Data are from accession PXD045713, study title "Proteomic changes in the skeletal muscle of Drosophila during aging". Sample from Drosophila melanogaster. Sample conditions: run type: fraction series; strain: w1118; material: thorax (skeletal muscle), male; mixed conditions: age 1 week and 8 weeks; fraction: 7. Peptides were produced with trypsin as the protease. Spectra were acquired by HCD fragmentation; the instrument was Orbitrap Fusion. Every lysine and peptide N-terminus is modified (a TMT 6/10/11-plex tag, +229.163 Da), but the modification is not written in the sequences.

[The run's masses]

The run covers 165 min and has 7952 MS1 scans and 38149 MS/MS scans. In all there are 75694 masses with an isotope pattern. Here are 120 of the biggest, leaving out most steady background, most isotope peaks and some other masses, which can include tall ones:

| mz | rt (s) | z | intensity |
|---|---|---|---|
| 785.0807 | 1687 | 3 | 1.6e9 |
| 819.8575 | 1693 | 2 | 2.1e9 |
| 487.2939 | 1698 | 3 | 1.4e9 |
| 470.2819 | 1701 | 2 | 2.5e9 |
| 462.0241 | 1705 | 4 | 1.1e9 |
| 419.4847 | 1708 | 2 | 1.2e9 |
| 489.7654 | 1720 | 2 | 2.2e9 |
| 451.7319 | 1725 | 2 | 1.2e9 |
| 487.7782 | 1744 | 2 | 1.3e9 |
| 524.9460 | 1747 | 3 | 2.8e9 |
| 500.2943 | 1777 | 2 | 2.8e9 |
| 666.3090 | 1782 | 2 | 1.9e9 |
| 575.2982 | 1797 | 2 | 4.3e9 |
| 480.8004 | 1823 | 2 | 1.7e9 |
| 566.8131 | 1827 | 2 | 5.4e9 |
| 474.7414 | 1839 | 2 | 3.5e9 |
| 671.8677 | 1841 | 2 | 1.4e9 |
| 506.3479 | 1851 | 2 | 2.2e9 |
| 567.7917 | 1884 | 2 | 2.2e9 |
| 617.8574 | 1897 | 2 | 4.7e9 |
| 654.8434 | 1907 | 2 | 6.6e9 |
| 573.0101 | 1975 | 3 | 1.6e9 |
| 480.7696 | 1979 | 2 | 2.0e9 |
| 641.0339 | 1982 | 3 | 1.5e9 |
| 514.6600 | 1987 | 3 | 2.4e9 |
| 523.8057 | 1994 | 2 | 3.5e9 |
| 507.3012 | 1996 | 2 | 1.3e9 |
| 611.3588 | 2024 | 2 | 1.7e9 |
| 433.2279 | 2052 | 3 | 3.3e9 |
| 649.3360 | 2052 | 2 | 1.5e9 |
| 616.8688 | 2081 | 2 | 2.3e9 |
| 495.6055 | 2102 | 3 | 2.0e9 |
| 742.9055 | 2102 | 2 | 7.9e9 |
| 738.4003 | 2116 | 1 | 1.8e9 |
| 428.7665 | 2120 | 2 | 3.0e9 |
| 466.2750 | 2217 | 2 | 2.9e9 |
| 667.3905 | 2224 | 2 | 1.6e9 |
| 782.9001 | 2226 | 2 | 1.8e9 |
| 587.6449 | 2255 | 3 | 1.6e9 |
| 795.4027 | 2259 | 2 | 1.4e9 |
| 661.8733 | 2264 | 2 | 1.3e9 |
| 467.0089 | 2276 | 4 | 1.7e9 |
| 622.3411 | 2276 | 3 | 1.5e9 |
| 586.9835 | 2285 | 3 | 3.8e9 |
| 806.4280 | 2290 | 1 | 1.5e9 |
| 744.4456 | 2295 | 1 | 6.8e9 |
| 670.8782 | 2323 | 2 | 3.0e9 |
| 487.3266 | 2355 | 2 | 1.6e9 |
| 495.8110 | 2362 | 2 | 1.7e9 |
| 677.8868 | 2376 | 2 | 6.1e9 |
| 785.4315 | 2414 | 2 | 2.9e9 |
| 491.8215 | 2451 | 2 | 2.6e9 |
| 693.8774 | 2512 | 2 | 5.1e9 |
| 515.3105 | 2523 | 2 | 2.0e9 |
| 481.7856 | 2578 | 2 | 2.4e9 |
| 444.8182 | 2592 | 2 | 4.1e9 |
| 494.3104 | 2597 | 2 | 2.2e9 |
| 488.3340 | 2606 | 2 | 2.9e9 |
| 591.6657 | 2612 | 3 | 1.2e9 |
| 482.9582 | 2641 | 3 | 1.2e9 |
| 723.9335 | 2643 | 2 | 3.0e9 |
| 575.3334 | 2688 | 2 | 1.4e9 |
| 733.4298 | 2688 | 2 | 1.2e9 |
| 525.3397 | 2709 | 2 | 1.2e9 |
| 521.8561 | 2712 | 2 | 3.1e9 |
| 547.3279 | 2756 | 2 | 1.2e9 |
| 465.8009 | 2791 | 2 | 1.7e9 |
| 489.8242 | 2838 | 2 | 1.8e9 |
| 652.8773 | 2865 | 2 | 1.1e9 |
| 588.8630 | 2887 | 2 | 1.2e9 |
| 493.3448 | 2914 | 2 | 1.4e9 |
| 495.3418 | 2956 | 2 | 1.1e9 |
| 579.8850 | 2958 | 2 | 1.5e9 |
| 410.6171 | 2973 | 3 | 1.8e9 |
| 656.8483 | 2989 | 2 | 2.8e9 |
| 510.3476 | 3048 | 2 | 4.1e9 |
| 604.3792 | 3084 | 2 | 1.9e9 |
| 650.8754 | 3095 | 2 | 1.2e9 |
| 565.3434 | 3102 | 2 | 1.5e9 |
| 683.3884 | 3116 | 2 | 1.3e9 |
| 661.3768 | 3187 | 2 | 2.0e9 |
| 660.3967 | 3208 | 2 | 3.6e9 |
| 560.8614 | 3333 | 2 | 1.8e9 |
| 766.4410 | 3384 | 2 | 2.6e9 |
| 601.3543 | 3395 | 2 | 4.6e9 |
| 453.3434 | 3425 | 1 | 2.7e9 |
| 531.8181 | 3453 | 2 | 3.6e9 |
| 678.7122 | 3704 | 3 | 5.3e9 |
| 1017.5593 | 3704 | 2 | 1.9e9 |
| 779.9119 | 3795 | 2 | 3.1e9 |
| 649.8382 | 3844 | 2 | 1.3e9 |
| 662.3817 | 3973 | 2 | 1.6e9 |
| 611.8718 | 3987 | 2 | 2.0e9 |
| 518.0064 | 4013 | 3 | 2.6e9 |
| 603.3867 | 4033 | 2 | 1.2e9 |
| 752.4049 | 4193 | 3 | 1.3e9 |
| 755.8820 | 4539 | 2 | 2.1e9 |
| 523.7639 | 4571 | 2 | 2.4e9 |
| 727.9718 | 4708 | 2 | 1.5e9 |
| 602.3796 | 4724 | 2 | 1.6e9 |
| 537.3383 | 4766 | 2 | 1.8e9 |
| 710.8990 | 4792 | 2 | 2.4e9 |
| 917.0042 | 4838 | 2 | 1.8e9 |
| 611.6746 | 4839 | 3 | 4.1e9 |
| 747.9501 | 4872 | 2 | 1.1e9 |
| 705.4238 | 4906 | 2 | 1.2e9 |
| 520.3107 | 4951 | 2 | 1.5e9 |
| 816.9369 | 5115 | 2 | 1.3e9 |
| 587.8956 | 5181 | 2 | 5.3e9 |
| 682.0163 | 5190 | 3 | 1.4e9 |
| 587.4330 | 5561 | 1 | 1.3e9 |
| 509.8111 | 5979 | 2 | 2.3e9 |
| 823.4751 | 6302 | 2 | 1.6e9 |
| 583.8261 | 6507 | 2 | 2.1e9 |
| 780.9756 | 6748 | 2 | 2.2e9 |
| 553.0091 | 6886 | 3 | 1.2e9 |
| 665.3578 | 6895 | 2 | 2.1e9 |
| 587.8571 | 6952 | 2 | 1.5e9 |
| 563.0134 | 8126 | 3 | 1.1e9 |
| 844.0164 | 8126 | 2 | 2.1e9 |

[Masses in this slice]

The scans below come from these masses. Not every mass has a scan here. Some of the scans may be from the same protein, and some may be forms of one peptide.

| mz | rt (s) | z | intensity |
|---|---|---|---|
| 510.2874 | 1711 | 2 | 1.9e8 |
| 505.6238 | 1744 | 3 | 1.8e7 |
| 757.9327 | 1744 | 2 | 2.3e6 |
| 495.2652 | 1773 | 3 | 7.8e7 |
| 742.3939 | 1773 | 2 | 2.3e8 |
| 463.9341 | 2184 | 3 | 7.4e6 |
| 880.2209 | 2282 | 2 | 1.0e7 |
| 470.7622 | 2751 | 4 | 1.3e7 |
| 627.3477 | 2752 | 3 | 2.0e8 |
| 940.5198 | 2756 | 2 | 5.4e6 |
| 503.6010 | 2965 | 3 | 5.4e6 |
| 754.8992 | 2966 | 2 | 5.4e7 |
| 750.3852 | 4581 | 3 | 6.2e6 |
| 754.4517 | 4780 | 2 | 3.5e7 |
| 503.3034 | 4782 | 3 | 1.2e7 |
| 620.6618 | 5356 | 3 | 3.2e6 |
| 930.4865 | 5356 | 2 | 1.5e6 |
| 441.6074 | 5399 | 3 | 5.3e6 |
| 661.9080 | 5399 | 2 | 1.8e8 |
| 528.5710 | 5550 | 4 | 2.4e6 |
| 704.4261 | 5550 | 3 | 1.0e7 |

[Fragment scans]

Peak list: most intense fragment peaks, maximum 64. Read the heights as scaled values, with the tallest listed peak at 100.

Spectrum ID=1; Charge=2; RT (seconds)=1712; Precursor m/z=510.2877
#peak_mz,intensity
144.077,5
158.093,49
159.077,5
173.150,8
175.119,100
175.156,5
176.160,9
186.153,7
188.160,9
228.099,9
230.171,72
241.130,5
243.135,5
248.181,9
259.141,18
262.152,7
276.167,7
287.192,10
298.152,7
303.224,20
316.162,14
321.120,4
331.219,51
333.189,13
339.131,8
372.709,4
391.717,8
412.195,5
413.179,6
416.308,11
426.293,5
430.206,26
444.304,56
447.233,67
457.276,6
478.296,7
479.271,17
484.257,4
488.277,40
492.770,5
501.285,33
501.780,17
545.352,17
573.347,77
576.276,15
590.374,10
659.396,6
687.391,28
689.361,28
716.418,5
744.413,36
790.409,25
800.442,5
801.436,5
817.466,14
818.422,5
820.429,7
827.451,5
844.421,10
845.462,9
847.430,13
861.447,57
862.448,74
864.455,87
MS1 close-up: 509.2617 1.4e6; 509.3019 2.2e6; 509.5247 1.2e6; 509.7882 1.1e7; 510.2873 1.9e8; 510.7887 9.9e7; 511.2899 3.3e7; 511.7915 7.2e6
Proposed peptide: TLENGTR
Chance of being right: 0.99
Fragment ions:
y1-NH3: 158.093
int. GT: 159.077
y1: 175.119
cleaved tag: 230.171
int. LE: 243.135
y2-NH3: 259.141
y2: 276.167
a1: 303.224
y3-NH3: 316.162
b1: 331.219
y3: 333.189
a2: 416.308
b2-H2O: 426.293
y4-NH3: 430.206
b2: 444.304
y4: 447.233
prec-H2O++: 501.285
prec-NH3++: 501.780
a3: 545.352
b3: 573.347
y5: 576.276
a4: 659.396
b4: 687.391
y6: 689.361
a5: 716.418
b5: 744.413
a6: 817.466
b6-H2O: 827.451
b6: 845.462

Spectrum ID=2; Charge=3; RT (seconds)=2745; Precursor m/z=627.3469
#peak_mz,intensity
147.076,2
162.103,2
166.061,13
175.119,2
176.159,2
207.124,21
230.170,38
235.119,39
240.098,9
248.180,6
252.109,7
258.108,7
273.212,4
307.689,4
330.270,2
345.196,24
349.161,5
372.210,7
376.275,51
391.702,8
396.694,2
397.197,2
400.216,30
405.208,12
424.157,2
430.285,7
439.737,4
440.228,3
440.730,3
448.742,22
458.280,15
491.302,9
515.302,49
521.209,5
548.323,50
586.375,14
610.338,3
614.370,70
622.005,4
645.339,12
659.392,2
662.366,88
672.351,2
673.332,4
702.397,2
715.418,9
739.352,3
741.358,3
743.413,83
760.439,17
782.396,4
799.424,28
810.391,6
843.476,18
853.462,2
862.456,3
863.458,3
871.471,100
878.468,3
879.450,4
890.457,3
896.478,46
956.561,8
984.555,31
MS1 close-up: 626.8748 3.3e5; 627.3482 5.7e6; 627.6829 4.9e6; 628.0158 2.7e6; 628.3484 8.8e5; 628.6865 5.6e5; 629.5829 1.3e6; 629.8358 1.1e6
Proposed peptide: DIGVEQLPHNGDK
Chance of being right: 0.99
Fragment ions:
int. PH-CO: 207.124
cleaved tag: 230.170
int. PH: 235.119
int. EQ-H2O: 240.098
int. HN: 252.109
int. EQ: 258.108
b1: 345.196
int. PHN: 349.161
y1: 376.275
y5-NH3++: 391.702
y5++: 400.216
int. HNGD: 424.157
a2: 430.285
y6-H2O++: 439.737
y6-NH3++: 440.228
y6++: 448.742
b2: 458.280
y2: 491.302
b3: 515.302
int. PHNGD: 521.209
y3: 548.323
a4: 586.375
b4: 614.370
y4-NH3: 645.339
y4: 662.366
a5: 715.418
b5: 743.413
y5-NH3: 782.396
y5: 799.424
a6: 843.476
b6-H2O: 853.462
b6: 871.471
y6-H2O: 878.468
y6-NH3: 879.450
y6: 896.478
a7: 956.561
b7: 984.555

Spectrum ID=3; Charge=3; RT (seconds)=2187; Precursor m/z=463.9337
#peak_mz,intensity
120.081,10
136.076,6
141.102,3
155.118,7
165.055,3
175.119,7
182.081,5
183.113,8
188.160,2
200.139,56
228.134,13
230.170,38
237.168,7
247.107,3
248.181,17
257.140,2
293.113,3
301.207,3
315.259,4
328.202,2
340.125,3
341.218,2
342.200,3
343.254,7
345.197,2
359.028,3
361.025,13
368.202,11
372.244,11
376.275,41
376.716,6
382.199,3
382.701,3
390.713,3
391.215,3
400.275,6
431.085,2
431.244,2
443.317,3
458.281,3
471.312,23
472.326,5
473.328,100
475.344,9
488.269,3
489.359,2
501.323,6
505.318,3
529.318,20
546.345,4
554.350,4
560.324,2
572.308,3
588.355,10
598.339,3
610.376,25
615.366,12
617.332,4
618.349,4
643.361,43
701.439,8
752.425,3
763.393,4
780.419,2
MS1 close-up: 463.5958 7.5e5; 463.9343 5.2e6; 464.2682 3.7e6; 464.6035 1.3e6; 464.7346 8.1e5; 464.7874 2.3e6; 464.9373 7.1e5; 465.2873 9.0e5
Proposed peptide: LGENHFSK
Chance of being right: 0.95
Fragment ions:
immonium F: 120.081
cleaved tag: 230.170
a1: 315.259
b1: 343.254
y1: 376.275
b5-NH3++: 382.199
b5++: 390.713
b2: 400.275
y5++: 431.244
a3: 501.323
b3: 529.318
y3: 610.376
a4: 615.366
b4: 643.361
a5: 752.425
b5-NH3: 763.393
b5: 780.419

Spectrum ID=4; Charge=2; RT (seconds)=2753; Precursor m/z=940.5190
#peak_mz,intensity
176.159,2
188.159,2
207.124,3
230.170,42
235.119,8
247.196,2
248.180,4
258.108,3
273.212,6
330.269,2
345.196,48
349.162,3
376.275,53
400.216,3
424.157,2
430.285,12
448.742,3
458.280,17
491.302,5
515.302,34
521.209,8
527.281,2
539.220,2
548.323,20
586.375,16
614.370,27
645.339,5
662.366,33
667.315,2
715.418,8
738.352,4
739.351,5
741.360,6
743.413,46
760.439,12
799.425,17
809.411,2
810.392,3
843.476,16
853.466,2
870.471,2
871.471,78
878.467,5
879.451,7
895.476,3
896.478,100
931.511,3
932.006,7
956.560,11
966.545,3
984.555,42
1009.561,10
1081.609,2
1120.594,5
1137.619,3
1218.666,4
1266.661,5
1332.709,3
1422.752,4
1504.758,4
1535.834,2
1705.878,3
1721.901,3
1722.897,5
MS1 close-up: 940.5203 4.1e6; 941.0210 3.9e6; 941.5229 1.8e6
The same neutral mass as scan 2, at another charge and at about the same time. The peaks in common include scan 2's b7, y1, y2, y3, y4, y5, y6 and y6++.
Proposed peptide: DIGVEQLPHNGDK
Chance of being right: 0.99
Fragment ions:
int. PH-CO: 207.124
cleaved tag: 230.170
int. PH: 235.119
int. EQ: 258.108
b1: 345.196
int. PHN: 349.162
y1: 376.275
int. HNGD: 424.157
a2: 430.285
y6++: 448.742
b2: 458.280
y2: 491.302
b3: 515.302
int. PHNGD: 521.209
y3: 548.323
a4: 586.375
b4: 614.370
y4-NH3: 645.339
y4: 662.366
a5: 715.418
b5: 743.413
y5: 799.425
a6: 843.476
b6-H2O: 853.466
b6: 871.471
y6-H2O: 878.467
y6-NH3: 879.451
y6: 896.478
prec-H2O++: 931.511
prec-NH3++: 932.006
a7: 956.560
b7-H2O: 966.545
b7: 984.555
y7: 1009.561
b8: 1081.609
y8-NH3: 1120.594
y8: 1137.619
b9: 1218.666
y9: 1266.661
b10: 1332.709
y11: 1422.752
b12: 1504.758
y12: 1535.834

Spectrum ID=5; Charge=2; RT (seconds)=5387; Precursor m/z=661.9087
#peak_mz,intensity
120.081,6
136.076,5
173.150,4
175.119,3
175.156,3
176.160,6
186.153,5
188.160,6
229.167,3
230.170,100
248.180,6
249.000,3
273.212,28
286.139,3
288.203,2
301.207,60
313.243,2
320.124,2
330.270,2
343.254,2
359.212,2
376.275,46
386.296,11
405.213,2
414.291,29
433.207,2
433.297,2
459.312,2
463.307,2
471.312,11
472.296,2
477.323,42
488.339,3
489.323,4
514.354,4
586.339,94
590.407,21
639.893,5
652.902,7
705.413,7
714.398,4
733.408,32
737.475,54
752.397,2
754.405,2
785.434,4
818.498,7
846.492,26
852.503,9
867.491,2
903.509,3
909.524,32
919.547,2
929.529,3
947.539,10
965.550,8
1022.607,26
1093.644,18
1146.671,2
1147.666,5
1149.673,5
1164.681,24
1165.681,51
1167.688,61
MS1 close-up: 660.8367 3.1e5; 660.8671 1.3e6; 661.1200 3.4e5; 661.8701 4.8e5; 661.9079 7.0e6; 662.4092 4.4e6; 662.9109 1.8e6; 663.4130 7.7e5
Proposed peptide: ALGDFLTK
Chance of being right: 0.99
Fragment ions:
immonium F: 120.081
cleaved tag: 230.170
a1: 273.212
int. LGD: 286.139
b1: 301.207
int. GDF: 320.124
y1: 376.275
a2: 386.296
b2: 414.291
int. LGDF: 433.207
y2-H2O: 459.312
b3: 471.312
y2: 477.323
b4: 586.339
y3: 590.407
prec-H2O++: 652.902
a5: 705.413
b5: 733.408
y4: 737.475
a6: 818.498
b6: 846.492
y5: 852.503
y6: 909.524
a7: 919.547
b7-H2O: 929.529
b7: 947.539
y7: 1022.607

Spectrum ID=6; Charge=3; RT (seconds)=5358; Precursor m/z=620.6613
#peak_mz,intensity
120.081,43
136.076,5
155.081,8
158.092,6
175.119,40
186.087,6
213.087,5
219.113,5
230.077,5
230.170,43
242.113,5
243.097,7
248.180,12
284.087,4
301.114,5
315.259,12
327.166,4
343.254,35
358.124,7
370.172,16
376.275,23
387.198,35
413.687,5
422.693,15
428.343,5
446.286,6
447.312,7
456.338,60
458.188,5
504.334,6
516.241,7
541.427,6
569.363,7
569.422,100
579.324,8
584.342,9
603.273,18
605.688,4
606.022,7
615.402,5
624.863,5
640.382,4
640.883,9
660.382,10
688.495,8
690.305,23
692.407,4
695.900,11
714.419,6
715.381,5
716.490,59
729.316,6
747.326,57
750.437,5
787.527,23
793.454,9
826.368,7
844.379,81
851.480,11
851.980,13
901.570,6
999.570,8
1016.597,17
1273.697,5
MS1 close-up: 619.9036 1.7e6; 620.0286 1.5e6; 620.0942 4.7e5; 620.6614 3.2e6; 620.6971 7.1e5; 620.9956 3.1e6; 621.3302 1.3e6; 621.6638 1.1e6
Proposed peptide: IILFANDPGSSEPDR
Chance of being right: 0.99
Fragment ions:
immonium F: 120.081
int. PG: 155.081
y1-NH3: 158.092
y1: 175.119
int. AN: 186.087
int. DP: 213.087
int. FA: 219.113
int. ND: 230.077
cleaved tag: 230.170
int. PGS: 242.113
int. AND: 301.114
a1: 315.259
b1: 343.254
y3-NH3: 370.172
y3: 387.198
y8-H2O++: 413.687
y8++: 422.693
a2: 428.343
b2: 456.338
int. PGSSE: 458.188
y4: 516.241
a3: 541.427
b3: 569.422
y5: 603.273
a4: 688.495
y6: 690.305
b4: 716.490
y7-H2O: 729.316
y7: 747.326
b5: 787.527
y8-H2O: 826.368
y8: 844.379
b6: 901.570
b7-NH3: 999.570
b7: 1016.597

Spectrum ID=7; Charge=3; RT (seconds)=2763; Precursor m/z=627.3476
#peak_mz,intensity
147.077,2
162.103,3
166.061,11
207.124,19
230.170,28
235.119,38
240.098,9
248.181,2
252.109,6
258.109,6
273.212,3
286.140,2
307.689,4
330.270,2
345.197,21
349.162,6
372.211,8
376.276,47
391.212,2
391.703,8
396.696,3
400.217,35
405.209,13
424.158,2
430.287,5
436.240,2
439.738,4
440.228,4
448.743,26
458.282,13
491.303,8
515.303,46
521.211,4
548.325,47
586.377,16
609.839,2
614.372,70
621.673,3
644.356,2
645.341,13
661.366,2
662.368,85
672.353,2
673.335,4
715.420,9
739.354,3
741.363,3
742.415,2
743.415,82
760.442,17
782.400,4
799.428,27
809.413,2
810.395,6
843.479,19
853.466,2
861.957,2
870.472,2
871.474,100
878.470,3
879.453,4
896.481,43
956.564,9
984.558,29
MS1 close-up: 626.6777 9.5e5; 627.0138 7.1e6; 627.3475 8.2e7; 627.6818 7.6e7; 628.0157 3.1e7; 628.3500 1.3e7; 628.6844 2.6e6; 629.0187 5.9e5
Same precursor as scan 2 and at about the same time. The peaks in common include that scan's y1, y2, y3, y4, y5, y5++, y6 and y6++.
Proposed peptide: DIGVEQLPHNGDK
Chance of being right: 0.99
Fragment ions:
int. PH-CO: 207.124
cleaved tag: 230.170
int. PH: 235.119
int. EQ-H2O: 240.098
int. HN: 252.109
int. EQ: 258.109
int. GVE: 286.140
b1: 345.197
int. PHN: 349.162
y1: 376.276
y5-H2O++: 391.212
y5-NH3++: 391.703
y5++: 400.217
int. HNGD: 424.158
a2: 430.287
y6-H2O++: 439.738
y6-NH3++: 440.228
y6++: 448.743
b2: 458.282
y2: 491.303
b3: 515.303
int. PHNGD: 521.211
y3: 548.325
a4: 586.377
b9++: 609.839
b4: 614.372
prec-NH3+++: 621.673
y4-H2O: 644.356
y4-NH3: 645.341
y4: 662.368
a5: 715.420
b5: 743.415
y5-NH3: 782.400
y5: 799.428
a6: 843.479
b6-H2O: 853.466
b6: 871.474
y6-H2O: 878.470
y6-NH3: 879.453
y6: 896.481
a7: 956.564
b7: 984.558

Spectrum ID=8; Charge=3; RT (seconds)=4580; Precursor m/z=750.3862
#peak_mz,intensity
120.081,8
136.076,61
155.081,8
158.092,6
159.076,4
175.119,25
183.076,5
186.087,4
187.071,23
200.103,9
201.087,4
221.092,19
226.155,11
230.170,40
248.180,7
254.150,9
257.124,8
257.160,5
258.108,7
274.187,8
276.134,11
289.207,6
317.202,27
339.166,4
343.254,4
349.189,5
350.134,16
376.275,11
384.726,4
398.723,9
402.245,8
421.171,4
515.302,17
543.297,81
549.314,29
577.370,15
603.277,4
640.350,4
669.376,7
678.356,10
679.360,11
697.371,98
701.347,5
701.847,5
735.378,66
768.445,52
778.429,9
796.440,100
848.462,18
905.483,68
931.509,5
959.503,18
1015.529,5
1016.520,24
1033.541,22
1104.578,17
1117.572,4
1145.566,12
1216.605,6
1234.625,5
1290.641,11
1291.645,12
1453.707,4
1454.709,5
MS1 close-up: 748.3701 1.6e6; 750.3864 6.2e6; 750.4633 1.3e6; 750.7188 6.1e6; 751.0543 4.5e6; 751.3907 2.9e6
Proposed peptide: SPEPGVYGEAQGLGEFQVR
Chance of being right: 0.99
Fragment ions:
immonium F: 120.081
immonium Y: 136.076
int. PG: 155.081
y1-NH3: 158.092
int. GE-CO: 159.076
y1: 175.119
int. EA-H2O: 183.076
int. QG: 186.087
int. GE: 187.071
int. AQ: 200.103
int. EA: 201.087
int. YG: 221.092
cleaved tag: 230.170
int. PGV: 254.150
int. AQG: 257.124
y2-NH3: 257.160
int. GEA: 258.108
y2: 274.187
int. FQ: 276.134
a1: 289.207
b1: 317.202
int. YGE: 350.134
y3: 402.245
int. YGEA: 421.171
a3: 515.302
b3: 543.297
y4: 549.314
int. PGVYGE: 603.277
b4: 640.350
a5: 669.376
y5: 678.356
b5-H2O: 679.360
b5: 697.371
y6: 735.378
a6: 768.445
b6-H2O: 778.429
b6: 796.440
y7: 848.462
y8: 905.483
a7: 931.509
b7: 959.503
y9-H2O: 1015.529
b8: 1016.520
y9: 1033.541
y10: 1104.578
a9: 1117.572
b9: 1145.566
b10: 1216.605
y12: 1290.641
y12 M+1: 1291.645
y13: 1453.707
y13 M+1: 1454.709

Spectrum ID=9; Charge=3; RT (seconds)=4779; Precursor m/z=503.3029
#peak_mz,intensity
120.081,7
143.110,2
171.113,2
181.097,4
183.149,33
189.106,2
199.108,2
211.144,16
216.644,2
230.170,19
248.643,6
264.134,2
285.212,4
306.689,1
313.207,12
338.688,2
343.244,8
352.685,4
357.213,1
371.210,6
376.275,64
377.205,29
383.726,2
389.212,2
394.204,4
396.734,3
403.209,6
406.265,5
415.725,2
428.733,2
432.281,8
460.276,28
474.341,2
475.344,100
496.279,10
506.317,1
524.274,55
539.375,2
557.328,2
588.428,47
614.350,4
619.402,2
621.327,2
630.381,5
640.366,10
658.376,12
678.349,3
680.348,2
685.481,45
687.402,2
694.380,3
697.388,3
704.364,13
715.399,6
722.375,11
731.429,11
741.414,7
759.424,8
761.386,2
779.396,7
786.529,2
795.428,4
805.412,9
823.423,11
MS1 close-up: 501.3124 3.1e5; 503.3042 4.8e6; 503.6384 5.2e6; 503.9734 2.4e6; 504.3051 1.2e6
Proposed peptide: M(ox)FPTTPLVK
Chance of being right: 0.99
Fragment ions:
immonium F: 120.081
int. PT-CO: 171.113
int. PT-H2O: 181.097
int. PL-CO: 183.149
int. PT: 199.108
int. PL: 211.144
cleaved tag: 230.170
y4++: 343.244
y1: 376.275
b1: 377.205
b2-CH4SO: 460.276
y2: 475.344
a2: 496.279
b2: 524.274
b3-CH4SO: 557.328
y3: 588.428
b3: 621.327
b4-CH4SO: 658.376
y4: 685.481
a4: 694.380
b4-H2O: 704.364
b4: 722.375
b5-CH4SO: 759.424
y5: 786.529
a5: 795.428
b5-H2O: 805.412
b5: 823.423

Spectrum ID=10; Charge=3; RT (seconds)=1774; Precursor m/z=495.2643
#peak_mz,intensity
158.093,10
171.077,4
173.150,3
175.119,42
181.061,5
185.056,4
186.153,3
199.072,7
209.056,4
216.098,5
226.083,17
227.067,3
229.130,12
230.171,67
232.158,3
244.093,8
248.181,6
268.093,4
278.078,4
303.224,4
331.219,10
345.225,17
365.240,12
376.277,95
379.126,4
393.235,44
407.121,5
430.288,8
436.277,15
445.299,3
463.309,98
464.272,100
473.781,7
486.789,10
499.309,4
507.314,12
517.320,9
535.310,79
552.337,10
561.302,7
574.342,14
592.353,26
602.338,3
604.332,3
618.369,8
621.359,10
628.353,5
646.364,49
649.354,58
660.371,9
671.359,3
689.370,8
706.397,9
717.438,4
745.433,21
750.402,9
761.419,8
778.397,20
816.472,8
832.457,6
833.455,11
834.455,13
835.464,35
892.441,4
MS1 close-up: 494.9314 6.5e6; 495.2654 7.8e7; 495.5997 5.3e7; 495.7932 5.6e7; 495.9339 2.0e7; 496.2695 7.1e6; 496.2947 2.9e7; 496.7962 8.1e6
Proposed peptide: YAANENESK
Chance of being right: 0.99
Fragment ions:
int. NE-CO: 216.098
int. NE-H2O: 226.083
cleaved tag: 230.171
y2++: 232.158
int. NE: 244.093
a1: 365.240
y1: 376.277
b1: 393.235
a2: 436.277
y2-H2O: 445.299
y2: 463.309
b2: 464.272
a3: 507.314
b3: 535.310
y3-H2O: 574.342
y3: 592.353
a4: 621.359
b4: 649.354
y4-NH3: 689.370
y4: 706.397
a5: 750.402
b5: 778.397
b6: 892.441

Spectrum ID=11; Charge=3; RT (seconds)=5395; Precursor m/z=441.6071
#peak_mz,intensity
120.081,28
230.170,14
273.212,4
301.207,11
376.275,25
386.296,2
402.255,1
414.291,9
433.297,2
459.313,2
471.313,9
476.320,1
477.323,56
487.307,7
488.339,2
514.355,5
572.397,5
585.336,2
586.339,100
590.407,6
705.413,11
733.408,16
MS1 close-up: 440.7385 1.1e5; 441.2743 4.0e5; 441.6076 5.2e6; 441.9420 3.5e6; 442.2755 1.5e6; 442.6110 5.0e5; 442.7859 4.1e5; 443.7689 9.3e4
Same neutral mass as scan 5, at another charge and at about the same time. Shared peaks include that scan's b1, b2, b3, b4, b5, y1, y2 and y3.
Proposed peptide: ALGDFLTK
Chance of being right: 0.99
Fragment ions:
immonium F: 120.081
cleaved tag: 230.170
a1: 273.212
b1: 301.207
y1: 376.275
a2: 386.296
b2: 414.291
y2-H2O: 459.313
b3: 471.313
y2: 477.323
y3-H2O: 572.397
b4: 586.339
y3: 590.407
a5: 705.413
b5: 733.408

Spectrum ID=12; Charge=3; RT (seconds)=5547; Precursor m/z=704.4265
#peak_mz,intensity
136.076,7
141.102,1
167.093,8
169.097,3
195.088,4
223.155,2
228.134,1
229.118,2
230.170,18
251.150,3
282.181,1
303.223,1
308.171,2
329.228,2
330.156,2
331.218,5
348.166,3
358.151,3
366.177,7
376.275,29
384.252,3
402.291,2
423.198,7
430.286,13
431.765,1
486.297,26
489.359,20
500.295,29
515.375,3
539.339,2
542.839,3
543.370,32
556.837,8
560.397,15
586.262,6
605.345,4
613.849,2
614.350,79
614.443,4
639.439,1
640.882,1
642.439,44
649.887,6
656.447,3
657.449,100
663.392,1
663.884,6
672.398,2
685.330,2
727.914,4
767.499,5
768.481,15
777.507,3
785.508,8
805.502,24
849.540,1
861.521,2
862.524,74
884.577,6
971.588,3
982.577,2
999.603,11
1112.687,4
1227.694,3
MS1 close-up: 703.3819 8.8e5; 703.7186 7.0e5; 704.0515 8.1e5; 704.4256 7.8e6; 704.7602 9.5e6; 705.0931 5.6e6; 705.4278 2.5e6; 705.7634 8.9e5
Proposed peptide: TVLVYGHLDVQPALK
Chance of being right: 0.99
Fragment ions:
immonium Y: 136.076
int. PA-CO: 141.102
int. GH-CO: 167.093
int. PA: 169.097
int. GH: 195.088
int. HL-CO: 223.155
int. VQ: 228.134
int. LD: 229.118
cleaved tag: 230.170
int. HL: 251.150
int. PAL: 282.181
a1: 303.223
int. GHL: 308.171
y4++: 329.228
b1: 331.218
int. YGH: 358.151
int. HLD: 366.177
y1: 376.275
a2: 402.291
int. GHLD: 423.198
b2: 430.286
y2: 489.359
b7++: 500.295
a3: 515.375
b3: 543.370
b8++: 556.837
y3: 560.397
b9-H2O++: 605.345
b9++: 614.350
a4: 614.443
y4-H2O: 639.439
b4: 642.439
y4: 657.449
b10++: 663.884
b11++: 727.914
y5-NH3: 768.481
a5: 777.507
y5: 785.508
b5: 805.502
b6: 862.524
y6: 884.577
y7-NH3: 982.577
y7: 999.603
b9: 1227.694

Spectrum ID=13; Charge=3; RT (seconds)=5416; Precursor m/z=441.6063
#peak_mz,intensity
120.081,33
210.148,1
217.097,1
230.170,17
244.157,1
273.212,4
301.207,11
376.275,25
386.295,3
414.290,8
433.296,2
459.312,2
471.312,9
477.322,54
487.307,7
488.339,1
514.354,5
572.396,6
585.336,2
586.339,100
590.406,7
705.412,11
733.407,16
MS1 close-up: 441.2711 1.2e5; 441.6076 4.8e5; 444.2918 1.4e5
The same precursor as scan 11 and at about the same time. Recurring here: scan 11's b1, b2, b3, b4, b5, y1, y2 and y3.
Proposed peptide: ALGDFLTK
Chance of being right: 0.99
Fragment ions:
immonium F: 120.081
cleaved tag: 230.170
a1: 273.212
b1: 301.207
y1: 376.275
a2: 386.295
b2: 414.290
y2-H2O: 459.312
b3: 471.312
y2: 477.322
y3-H2O: 572.396
b4: 586.339
y3: 590.406
a5: 705.412
b5: 733.407

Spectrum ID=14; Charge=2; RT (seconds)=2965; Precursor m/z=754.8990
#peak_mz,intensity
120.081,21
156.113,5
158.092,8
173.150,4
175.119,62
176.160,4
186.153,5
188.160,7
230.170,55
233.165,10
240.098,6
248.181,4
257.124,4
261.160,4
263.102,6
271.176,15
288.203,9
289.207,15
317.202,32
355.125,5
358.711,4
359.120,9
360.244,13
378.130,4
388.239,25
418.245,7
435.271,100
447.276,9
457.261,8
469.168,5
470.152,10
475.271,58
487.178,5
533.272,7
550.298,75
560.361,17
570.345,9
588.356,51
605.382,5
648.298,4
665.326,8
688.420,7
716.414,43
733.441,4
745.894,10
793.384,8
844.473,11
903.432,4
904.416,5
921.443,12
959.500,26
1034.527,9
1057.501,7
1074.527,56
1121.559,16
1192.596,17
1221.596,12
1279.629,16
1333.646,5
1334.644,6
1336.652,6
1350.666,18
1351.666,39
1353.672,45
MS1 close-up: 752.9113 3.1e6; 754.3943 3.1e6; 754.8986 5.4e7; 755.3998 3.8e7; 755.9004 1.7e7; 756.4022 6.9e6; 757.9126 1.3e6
Proposed peptide: SASIQQDDFIR
Chance of being right: 0.99
Fragment ions:
immonium F: 120.081
y1-NH3: 158.092
y1: 175.119
cleaved tag: 230.170
int. FI-CO: 233.165
int. QQ: 257.124
int. FI: 261.160
int. DF: 263.102
y2-NH3: 271.176
y2: 288.203
a1: 289.207
b1: 317.202
int. QDD: 359.120
a2: 360.244
int. DDF: 378.130
b2: 388.239
y3-NH3: 418.245
y3: 435.271
a3: 447.276
b3-H2O: 457.261
b3: 475.271
int. QQDD: 487.178
y4-NH3: 533.272
y4: 550.298
a4: 560.361
b4-H2O: 570.345
b4: 588.356
y5-NH3: 648.298
y5: 665.326
a5: 688.420
b5: 716.414
prec-H2O++: 745.894
y6: 793.384
b6: 844.473
y7-H2O: 903.432
y7-NH3: 904.416
y7: 921.443
b7: 959.500
y8: 1034.527
b8-NH3: 1057.501
b8: 1074.527
y9: 1121.559
y10: 1192.596
b9: 1221.596

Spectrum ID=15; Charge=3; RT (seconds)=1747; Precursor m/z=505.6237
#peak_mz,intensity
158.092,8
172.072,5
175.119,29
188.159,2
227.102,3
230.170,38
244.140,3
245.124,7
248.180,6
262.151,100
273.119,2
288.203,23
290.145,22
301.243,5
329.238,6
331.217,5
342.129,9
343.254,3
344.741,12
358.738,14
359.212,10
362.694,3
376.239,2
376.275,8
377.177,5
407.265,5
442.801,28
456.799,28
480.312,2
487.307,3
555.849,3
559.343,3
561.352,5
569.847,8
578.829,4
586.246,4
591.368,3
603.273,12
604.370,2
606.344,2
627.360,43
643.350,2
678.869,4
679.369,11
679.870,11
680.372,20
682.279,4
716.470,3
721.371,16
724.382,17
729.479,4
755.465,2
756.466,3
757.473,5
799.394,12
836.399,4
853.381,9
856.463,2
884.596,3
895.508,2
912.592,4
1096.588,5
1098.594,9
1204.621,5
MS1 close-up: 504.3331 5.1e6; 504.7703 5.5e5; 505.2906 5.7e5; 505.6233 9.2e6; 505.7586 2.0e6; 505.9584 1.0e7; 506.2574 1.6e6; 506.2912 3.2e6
Proposed peptide: EKPVPEDSR
Chance of being right: 0.99
Fragment ions:
y1-NH3: 158.092
y1: 175.119
int. PE: 227.102
cleaved tag: 230.170
y2-H2O: 244.140
y2-NH3: 245.124
y2: 262.151
a1: 331.217
int. PED: 342.129
b2++: 358.738
b1: 359.212
y3: 377.177
b3++: 407.265
b4++: 456.799
b6++: 569.847
y8++: 578.829
y5-NH3: 586.246
y5: 603.273
b7++: 627.360
b2: 716.470
y7: 799.394
a4: 884.596
b4: 912.592

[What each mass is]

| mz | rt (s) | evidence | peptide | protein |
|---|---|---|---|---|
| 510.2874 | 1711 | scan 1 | TLENGTR | Ugp |
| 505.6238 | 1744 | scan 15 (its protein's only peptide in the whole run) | EKPVPEDSR | Large ribosomal subunit protein mL37 (B3DNM7) (rests on one peptide) |
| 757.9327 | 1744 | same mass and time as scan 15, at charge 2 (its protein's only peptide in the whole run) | EKPVPEDSR | Large ribosomal subunit protein mL37 (B3DNM7) (rests on one peptide) |
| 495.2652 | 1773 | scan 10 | YAANENESK | DppIII |
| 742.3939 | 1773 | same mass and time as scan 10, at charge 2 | YAANENESK | DppIII |
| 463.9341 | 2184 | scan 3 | LGENHFSK | Ugp |
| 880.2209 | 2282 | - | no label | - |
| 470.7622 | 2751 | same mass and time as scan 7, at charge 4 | DIGVEQLPHNGDK | Cndp2 |
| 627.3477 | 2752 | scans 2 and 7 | DIGVEQLPHNGDK | Cndp2 |
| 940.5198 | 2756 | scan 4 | DIGVEQLPHNGDK | Cndp2 |
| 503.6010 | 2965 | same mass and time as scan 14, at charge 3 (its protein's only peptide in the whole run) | SASIQQDDFIR | MetRS-m (rests on one peptide) |
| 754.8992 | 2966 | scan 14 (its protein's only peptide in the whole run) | SASIQQDDFIR | MetRS-m (rests on one peptide) |
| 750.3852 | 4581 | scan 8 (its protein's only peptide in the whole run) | SPEPGVYGEAQGLGEFQVR | Mannosyl-oligosaccharide glucosidase (A9UNC0) (rests on one peptide) |
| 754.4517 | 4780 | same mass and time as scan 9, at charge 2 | M(ox)FPTTPLVK | Ugp |
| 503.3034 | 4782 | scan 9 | M(ox)FPTTPLVK | Ugp |
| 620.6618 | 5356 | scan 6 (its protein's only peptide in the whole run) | IILFANDPGSSEPDR | tapas (rests on one peptide) |
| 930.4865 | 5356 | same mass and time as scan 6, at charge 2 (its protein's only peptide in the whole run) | IILFANDPGSSEPDR | tapas (rests on one peptide) |
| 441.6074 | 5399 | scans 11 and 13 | ALGDFLTK | DppIII |
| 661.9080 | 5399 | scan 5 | ALGDFLTK | DppIII |
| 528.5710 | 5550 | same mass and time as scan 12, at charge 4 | TVLVYGHLDVQPALK | Cndp2 |
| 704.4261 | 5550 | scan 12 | TVLVYGHLDVQPALK | Cndp2 |

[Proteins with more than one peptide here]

- Scans 1, 3 and 9: 3 peptides of UTP--glucose-1-phosphate uridylyltransferase (Ugp, Q9VSW1). These scans cover residues 369-375 and 434-450 of its 520 residues.
- Scans 2, 4, 7 and 12: 2 peptides of Carnosine dipeptidase 2, isoform A (Cndp2, Q8MT58). These scans cover residues 97-111 and 294-306 of its 478 residues.
- Scans 5, 10, 11 and 13: 2 peptides of Dipeptidyl peptidase 3 (DppIII, Q9VHR8). These scans cover residues 326-334 and 672-679 of its 786 residues.